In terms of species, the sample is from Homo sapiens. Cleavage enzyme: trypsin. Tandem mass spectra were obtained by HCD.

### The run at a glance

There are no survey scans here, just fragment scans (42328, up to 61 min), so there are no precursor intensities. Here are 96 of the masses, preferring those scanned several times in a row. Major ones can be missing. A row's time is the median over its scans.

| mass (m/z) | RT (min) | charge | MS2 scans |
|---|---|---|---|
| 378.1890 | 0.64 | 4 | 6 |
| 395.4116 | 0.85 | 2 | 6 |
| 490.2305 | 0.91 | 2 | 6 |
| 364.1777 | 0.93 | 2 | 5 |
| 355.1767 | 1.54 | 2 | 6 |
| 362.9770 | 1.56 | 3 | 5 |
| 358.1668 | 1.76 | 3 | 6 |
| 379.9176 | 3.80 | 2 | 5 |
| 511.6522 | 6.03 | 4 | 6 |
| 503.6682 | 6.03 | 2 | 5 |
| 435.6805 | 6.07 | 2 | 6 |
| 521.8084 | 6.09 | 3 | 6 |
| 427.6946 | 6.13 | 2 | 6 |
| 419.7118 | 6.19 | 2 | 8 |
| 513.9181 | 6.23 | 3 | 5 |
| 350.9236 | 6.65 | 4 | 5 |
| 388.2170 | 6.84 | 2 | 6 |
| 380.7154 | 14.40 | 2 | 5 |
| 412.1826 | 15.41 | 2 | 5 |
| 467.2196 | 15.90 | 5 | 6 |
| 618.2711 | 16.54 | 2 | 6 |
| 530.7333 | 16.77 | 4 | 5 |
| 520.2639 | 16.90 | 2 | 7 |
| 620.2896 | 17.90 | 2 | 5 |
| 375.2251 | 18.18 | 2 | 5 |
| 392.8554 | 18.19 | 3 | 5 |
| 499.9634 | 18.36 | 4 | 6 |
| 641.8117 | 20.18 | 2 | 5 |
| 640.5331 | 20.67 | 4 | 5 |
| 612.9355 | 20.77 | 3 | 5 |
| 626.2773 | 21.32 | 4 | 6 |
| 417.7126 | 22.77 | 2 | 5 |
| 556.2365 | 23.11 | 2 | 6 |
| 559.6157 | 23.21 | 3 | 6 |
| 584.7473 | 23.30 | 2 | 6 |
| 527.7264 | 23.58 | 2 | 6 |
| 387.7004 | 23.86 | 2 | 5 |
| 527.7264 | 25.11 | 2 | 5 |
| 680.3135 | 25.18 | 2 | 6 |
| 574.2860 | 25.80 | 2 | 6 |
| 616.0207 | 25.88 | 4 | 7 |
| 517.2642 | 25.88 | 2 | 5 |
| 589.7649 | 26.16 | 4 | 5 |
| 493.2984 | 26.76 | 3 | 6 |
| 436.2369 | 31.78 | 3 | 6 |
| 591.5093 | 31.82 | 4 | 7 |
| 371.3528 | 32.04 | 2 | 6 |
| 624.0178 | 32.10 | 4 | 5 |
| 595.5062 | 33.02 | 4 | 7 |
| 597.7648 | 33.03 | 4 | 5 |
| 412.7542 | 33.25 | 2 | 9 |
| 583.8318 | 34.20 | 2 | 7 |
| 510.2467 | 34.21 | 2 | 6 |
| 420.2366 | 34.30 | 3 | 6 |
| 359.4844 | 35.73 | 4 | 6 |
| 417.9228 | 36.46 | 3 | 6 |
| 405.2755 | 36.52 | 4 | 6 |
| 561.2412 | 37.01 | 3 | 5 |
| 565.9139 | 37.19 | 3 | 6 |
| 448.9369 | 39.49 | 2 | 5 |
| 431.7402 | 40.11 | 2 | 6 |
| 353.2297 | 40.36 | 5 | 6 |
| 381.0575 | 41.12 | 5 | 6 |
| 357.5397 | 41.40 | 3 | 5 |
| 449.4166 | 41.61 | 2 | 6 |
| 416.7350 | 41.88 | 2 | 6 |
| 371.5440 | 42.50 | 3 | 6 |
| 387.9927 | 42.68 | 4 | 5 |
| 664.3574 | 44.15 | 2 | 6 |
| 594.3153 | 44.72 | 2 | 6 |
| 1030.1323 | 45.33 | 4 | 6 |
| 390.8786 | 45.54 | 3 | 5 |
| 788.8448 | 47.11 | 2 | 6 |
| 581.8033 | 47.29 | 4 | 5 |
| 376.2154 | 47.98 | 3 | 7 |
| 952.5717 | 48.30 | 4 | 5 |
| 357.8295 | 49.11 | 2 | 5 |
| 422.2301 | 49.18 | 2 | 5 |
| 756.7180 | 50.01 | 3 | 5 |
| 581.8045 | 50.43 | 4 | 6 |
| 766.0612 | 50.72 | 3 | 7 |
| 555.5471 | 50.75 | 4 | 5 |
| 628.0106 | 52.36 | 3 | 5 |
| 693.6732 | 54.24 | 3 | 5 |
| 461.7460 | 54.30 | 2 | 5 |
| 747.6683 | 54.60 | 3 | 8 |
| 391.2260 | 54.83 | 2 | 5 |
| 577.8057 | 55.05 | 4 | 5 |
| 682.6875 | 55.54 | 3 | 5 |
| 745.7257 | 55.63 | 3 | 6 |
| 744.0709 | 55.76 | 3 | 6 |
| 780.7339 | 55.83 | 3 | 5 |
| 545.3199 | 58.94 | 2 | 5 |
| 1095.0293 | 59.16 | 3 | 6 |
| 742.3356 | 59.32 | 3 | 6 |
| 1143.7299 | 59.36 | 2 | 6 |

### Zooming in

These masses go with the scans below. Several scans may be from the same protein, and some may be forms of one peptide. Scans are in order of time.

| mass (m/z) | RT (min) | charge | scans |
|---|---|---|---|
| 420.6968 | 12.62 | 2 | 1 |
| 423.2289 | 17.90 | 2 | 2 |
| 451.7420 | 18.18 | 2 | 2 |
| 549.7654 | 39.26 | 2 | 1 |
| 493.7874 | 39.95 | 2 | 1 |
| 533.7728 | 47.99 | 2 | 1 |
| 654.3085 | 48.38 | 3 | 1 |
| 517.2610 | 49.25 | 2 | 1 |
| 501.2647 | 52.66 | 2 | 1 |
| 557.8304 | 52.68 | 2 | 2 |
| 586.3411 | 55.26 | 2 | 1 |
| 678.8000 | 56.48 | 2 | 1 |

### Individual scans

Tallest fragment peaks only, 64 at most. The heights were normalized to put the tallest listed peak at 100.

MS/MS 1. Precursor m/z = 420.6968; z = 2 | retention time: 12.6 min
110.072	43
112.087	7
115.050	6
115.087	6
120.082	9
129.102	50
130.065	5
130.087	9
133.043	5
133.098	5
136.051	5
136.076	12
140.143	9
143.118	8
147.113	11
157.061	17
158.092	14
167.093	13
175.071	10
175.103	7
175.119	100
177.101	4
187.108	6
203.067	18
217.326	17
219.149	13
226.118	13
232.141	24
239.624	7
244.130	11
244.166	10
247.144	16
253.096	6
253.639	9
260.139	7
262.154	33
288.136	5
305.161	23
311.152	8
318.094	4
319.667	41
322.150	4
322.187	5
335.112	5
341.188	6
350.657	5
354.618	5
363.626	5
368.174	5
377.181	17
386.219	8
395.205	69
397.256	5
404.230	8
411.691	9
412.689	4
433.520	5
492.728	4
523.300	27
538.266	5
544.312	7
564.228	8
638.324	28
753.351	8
Call: SDDKYGR
Confidence: 99%
Interpreted peaks:
- R-NH3 immonium, 112.087
- Y immonium, 136.076
- y1-NH3, 158.092
- a2, 175.071
- y1, 175.119
- b2, 203.067
- y2, 232.141
- int. DK, 244.130
- y4-NH3++, 253.639
- y4++, 262.154
- y5-NH3++, 311.152
- b3, 318.094
- y5++, 319.667
- y6-H2O++, 368.174
- y6++, 377.181
- y3, 395.205
- precursor-H2O++, 411.691
- y4, 523.300
- y5, 638.324
- y6, 753.351

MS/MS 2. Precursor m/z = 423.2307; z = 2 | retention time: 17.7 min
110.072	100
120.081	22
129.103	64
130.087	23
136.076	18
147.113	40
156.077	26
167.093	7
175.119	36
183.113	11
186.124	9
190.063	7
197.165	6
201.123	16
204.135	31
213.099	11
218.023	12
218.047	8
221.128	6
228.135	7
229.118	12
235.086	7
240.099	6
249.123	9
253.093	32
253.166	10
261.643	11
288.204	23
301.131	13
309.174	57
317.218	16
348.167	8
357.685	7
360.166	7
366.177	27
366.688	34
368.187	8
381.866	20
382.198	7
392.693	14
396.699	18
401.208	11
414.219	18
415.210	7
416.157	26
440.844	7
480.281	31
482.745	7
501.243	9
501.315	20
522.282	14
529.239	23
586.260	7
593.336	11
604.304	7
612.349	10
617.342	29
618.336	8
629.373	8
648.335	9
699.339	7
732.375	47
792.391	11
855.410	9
Call: IDHYLGK
Confidence: 99%
Interpreted peaks:
- H immonium, 110.072
- y1-H2O, 129.103
- y1-NH3, 130.087
- Y immonium, 136.076
- y1, 147.113
- y2-H2O, 186.124
- a2, 201.123
- y2, 204.135
- b2, 229.118
- int. DH, 253.093
- int. HY, 301.131
- y5++, 309.174
- y3, 317.218
- b3-H2O, 348.167
- y6-H2O++, 357.685
- b3, 366.177
- y6++, 366.688
- precursor-H2O++, 414.219
- int. DHY, 416.157
- y4, 480.281
- a4, 501.243
- b4, 529.239
- y5, 617.342
- b6, 699.339
- y6, 732.375

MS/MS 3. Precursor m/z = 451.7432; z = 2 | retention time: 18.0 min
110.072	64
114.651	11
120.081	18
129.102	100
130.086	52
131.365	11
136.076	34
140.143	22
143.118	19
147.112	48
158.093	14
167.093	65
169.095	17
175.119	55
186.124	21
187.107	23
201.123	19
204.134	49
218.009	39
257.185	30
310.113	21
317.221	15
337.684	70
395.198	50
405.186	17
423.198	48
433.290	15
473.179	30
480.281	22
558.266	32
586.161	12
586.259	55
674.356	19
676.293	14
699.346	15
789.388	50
Compared with scan 2, the neutral mass is about 57.02 Da heavier. Shared peaks include that scan's y1, y2, y3 and y4. Moved by the same mass, divided by the ion's charge: that scan's b3 to 423.198, b4 to 586.259, y5 to 674.356, y5++ to 337.684, y6 to 789.388.
Call: IDH(cam)YLGK
Confidence: 75%
Other contenders: something else [25%]
Interpreted peaks:
- H immonium, 110.072
- y1-H2O, 129.102
- y1-NH3, 130.086
- Y immonium, 136.076
- y1, 147.112
- y2-H2O, 186.124
- y2-NH3, 187.107
- a2, 201.123
- y2, 204.134
- int. DH(cam), 310.113
- y3, 317.221
- y5++, 337.684
- y6++, 395.198
- b3-H2O, 405.186
- b3, 423.198
- int. DH(cam)Y, 473.179
- y4, 480.281
- a4, 558.266
- b4, 586.259
- y5, 674.356
- b5, 699.346
- y6, 789.388

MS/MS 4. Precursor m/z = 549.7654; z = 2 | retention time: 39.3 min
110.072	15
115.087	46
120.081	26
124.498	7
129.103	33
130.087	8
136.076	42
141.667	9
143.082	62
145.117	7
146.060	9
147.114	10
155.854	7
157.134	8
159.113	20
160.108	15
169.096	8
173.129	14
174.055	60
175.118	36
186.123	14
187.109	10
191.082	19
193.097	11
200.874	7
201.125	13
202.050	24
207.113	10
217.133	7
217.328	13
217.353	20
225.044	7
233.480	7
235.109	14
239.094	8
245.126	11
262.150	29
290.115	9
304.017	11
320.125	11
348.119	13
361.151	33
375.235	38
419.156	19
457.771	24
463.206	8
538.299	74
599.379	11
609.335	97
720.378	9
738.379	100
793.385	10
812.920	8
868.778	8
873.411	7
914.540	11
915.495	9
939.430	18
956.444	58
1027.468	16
Call: AAW(diox)EAYLSR
Confidence: 90%
Interpreted peaks:
- a2, 115.087
- Y immonium, 136.076
- b2, 143.082
- int. LS-CO, 173.129
- y1, 175.118
- int. LS, 201.125
- int. AY-CO, 207.113
- int. AY, 235.109
- y2-NH3, 245.126
- y2, 262.150
- int. AW(diox), 290.115
- int. W(diox)E-CO, 320.125
- int. W(diox)E, 348.119
- b3, 361.151
- y3, 375.235
- int. AW(diox)E, 419.156
- y4, 538.299
- y5, 609.335
- y6, 738.379
- y7-NH3, 939.430
- y7, 956.444

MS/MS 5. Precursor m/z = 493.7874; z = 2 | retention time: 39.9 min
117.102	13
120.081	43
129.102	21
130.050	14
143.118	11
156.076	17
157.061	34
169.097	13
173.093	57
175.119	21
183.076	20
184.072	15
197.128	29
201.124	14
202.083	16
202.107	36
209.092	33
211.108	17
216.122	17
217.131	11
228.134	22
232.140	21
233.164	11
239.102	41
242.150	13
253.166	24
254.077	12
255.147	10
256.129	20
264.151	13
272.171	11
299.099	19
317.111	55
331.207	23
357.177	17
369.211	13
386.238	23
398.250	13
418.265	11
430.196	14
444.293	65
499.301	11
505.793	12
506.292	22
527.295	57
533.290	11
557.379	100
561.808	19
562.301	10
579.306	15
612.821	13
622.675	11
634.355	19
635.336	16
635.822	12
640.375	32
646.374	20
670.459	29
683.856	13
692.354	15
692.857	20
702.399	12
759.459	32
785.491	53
Call: (cam)-GSDIIIVGR
Confidence: 70%
Other contenders: something else [30%]
Interpreted peaks:
- y1, 175.119
- b2-H2O, 184.072
- b2, 202.083
- y2, 232.140
- b3-H2O, 299.099
- b3, 317.111
- y3, 331.207
- b4, 430.196
- y4, 444.293
- y5, 557.379
- y6, 670.459
- y7, 785.491

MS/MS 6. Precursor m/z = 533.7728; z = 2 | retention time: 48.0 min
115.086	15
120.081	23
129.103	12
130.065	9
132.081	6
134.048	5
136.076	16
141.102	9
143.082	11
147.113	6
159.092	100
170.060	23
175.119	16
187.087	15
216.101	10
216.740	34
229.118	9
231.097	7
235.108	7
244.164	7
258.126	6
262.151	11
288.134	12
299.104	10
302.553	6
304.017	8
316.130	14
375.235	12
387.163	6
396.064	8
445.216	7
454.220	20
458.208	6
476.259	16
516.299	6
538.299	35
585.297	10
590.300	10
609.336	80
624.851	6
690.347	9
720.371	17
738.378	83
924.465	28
Relative to scan 4, this peptide measures about 31.99 Da lighter. The peaks in common include that scan's b2, y1, y2, y3, y4, y5 and y6. Shifted by that mass: that scan's y7 to 924.465.
Call: AAWEAYLSR
Confidence: 99%
Interpreted peaks:
- a2, 115.086
- Y immonium, 136.076
- b2, 143.082
- W immonium, 159.092
- y1, 175.119
- int. AY, 235.108
- int. AW, 258.126
- y2, 262.151
- int. WE-CO, 288.134
- int. WE, 316.130
- y3, 375.235
- y7-NH3++, 454.220
- b4, 458.208
- y4, 538.299
- y5, 609.336
- y6-H2O, 720.371
- y6, 738.378
- y7, 924.465

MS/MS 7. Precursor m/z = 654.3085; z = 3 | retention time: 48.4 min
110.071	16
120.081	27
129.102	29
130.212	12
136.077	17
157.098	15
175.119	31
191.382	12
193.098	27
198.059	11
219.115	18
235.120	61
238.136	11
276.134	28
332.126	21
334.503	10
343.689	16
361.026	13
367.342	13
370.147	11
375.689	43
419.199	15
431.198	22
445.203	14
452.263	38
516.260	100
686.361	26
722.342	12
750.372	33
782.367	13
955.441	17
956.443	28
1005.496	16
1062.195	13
Call: SPM(ox)VSFGAVGFDPHPPM(ox)R
Confidence: 90%
Interpreted peaks:
- H immonium, 110.071
- F immonium, 120.081
- a2, 157.098
- y1, 175.119
- int. PH, 235.120
- int. FGA, 276.134
- b3, 332.126
- y6-CH4SO++, 343.689
- y6++, 375.689
- b4, 431.198
- y4-CH4SO, 452.263
- y4, 516.260
- y13++, 722.342
- y6, 750.372
- y9-CH4SO, 1005.496

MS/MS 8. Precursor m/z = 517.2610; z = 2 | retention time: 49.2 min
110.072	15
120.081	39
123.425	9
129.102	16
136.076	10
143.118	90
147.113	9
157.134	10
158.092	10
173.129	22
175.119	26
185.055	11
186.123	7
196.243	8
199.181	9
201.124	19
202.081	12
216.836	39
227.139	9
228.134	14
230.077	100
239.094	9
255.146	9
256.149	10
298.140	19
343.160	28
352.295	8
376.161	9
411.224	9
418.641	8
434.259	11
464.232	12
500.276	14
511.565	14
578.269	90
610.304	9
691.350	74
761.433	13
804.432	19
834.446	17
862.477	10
Call: DNLLNAW(diox)R
Confidence: 90%
Interpreted peaks:
- y1-NH3, 158.092
- y1, 175.119
- a2, 202.081
- int. NL, 228.134
- b2, 230.077
- b3, 343.160
- y2-NH3, 376.161
- y3, 464.232
- y4, 578.269
- y5, 691.350
- y6, 804.432

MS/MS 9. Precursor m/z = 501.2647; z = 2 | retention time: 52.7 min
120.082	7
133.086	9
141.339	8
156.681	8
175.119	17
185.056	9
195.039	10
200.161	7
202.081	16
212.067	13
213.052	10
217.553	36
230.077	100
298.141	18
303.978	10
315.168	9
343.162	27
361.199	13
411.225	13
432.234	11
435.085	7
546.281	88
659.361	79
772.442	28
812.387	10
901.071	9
Relative to scan 8, the neutral mass is about 31.99 Da lighter. The peaks in common include that scan's b2, b3 and y1. Shifted by that mass: that scan's y3 to 432.234, y4 to 546.281, y5 to 659.361, y6 to 772.442.
Call: DNLLNAWR
Confidence: 99%
Interpreted peaks:
- y1, 175.119
- a2, 202.081
- b2-H2O, 212.067
- b2-NH3, 213.052
- b2, 230.077
- a3, 315.168
- b3, 343.162
- y2, 361.199
- y3, 432.234
- y4, 546.281
- y5, 659.361
- y6, 772.442

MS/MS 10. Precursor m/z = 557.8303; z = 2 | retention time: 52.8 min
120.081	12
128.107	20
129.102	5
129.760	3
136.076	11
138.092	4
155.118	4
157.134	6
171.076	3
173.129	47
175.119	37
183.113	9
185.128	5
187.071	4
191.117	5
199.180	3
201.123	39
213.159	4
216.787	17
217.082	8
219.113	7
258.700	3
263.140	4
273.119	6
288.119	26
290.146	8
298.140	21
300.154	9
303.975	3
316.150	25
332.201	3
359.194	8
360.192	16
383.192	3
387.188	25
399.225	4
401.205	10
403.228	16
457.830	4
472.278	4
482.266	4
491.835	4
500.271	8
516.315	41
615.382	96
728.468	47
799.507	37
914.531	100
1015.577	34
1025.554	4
Call: VTDAIVLLDR
Confidence: 99%
Interpreted peaks:
- int. AI-CO, 157.134
- a2, 173.129
- y1, 175.119
- b2-H2O, 183.113
- int. AI, 185.128
- int. DA, 187.071
- b2, 201.123
- int. IV, 213.159
- int. TD, 217.082
- y2-NH3, 273.119
- int. TDA, 288.119
- y2, 290.146
- b3-H2O, 298.140
- int. DAI, 300.154
- b3, 316.150
- a4, 359.194
- b4, 387.188
- int. DAIV, 399.225
- int. TDAI, 401.205
- y3, 403.228
- a5, 472.278
- b5-H2O, 482.266
- b5, 500.271
- y4, 516.315
- y5, 615.382
- y6, 728.468
- y7, 799.507
- y8, 914.531
- y9, 1015.577

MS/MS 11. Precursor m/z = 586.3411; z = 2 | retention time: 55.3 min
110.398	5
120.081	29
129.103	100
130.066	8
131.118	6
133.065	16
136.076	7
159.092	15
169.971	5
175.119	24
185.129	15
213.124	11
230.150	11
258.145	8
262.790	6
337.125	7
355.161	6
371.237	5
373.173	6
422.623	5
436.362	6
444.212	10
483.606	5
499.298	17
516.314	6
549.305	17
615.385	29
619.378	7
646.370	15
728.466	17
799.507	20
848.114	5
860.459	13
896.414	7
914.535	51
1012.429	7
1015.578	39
Relative to scan 10, the neutral mass is about 57.02 Da heavier. Recurring here: that scan's y1, y4, y5, y6, y7, y8 and y9. Moved by the same mass: scan 10's b2 to 258.145, b3 to 373.173, b4 to 444.212.
Call: (cam)-VTDAIVLLDR
Confidence: 80%
Other contenders: something else [20%]
Interpreted peaks:
- a1, 129.103
- y1, 175.119
- int. AI, 185.129
- a2, 230.150
- b2, 258.145
- b3-H2O, 355.161
- b3, 373.173
- b4, 444.212
- y4, 516.314
- y5, 615.385
- y6, 728.466
- y7, 799.507
- y8, 914.535
- y9, 1015.578

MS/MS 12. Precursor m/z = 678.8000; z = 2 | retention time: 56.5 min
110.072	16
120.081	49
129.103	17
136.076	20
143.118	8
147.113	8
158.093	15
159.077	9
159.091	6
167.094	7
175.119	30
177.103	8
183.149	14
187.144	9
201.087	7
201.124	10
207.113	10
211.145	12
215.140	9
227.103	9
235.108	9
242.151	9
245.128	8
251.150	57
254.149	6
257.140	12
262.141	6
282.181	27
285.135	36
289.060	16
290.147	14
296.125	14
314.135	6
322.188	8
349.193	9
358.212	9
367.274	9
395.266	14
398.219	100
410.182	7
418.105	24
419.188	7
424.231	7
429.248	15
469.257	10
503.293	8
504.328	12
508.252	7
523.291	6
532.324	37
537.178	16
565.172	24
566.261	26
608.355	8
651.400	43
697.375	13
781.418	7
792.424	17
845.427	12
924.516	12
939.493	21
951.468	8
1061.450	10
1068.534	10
Call: C(triox)HEFLIFEDR
Confidence: 85%
Other contenders: something else [15%]
Interpreted peaks:
- H immonium, 110.072
- F immonium, 120.081
- y1-NH3, 158.093
- y1, 175.119
- b2, 289.060
- y2, 290.147
- b3, 418.105
- y3, 419.188
- a4, 537.178
- b4, 565.172
- y4, 566.261
- y6, 792.424
- y7, 939.493
- y8, 1068.534

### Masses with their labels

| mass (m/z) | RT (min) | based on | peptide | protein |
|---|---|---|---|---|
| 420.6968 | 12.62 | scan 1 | SDDKYGR | ARCN1 |
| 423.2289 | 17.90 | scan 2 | IDHYLGK | G6PD |
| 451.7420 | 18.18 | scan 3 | IDH(cam)YLGK (uncertain) | G6PD, if the peptide is right |
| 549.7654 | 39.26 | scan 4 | AAW(diox)EAYLSR | UMPS |
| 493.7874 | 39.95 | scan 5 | (cam)-GSDIIIVGR (uncertain) | UMPS, if the peptide is right |
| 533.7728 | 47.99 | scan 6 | AAWEAYLSR | UMPS |
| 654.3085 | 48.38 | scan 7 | SPM(ox)VSFGAVGFDPHPPM(ox)R | TLE3 |
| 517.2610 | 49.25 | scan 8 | DNLLNAW(diox)R | TLE3 (or a close relative) |
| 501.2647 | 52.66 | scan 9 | DNLLNAWR | TLE3 (or a close relative) |
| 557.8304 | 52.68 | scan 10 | VTDAIVLLDR | UMPS |
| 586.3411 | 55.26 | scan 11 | (cam)-VTDAIVLLDR (uncertain) | UMPS, if the peptide is right |
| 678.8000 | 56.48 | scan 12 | C(triox)HEFLIFEDR | UMPS |

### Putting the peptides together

- Scans 4, 6, 10 and 12: 3 peptides of Uridine 5'-monophosphate synthase (UMPS, P11172). These scans cover residues 146-155, 304-313 and 469-477 of its 480 residues. Scans 5 and 11 may belong here too.
- Scans 7, 8 and 9: 2 peptides of Transducin-like enhancer protein 3 (TLE3, Q04726). These scans cover residues 413-430 and 721-728 of its 772 residues. 1 of the peptides could also come from a close relative.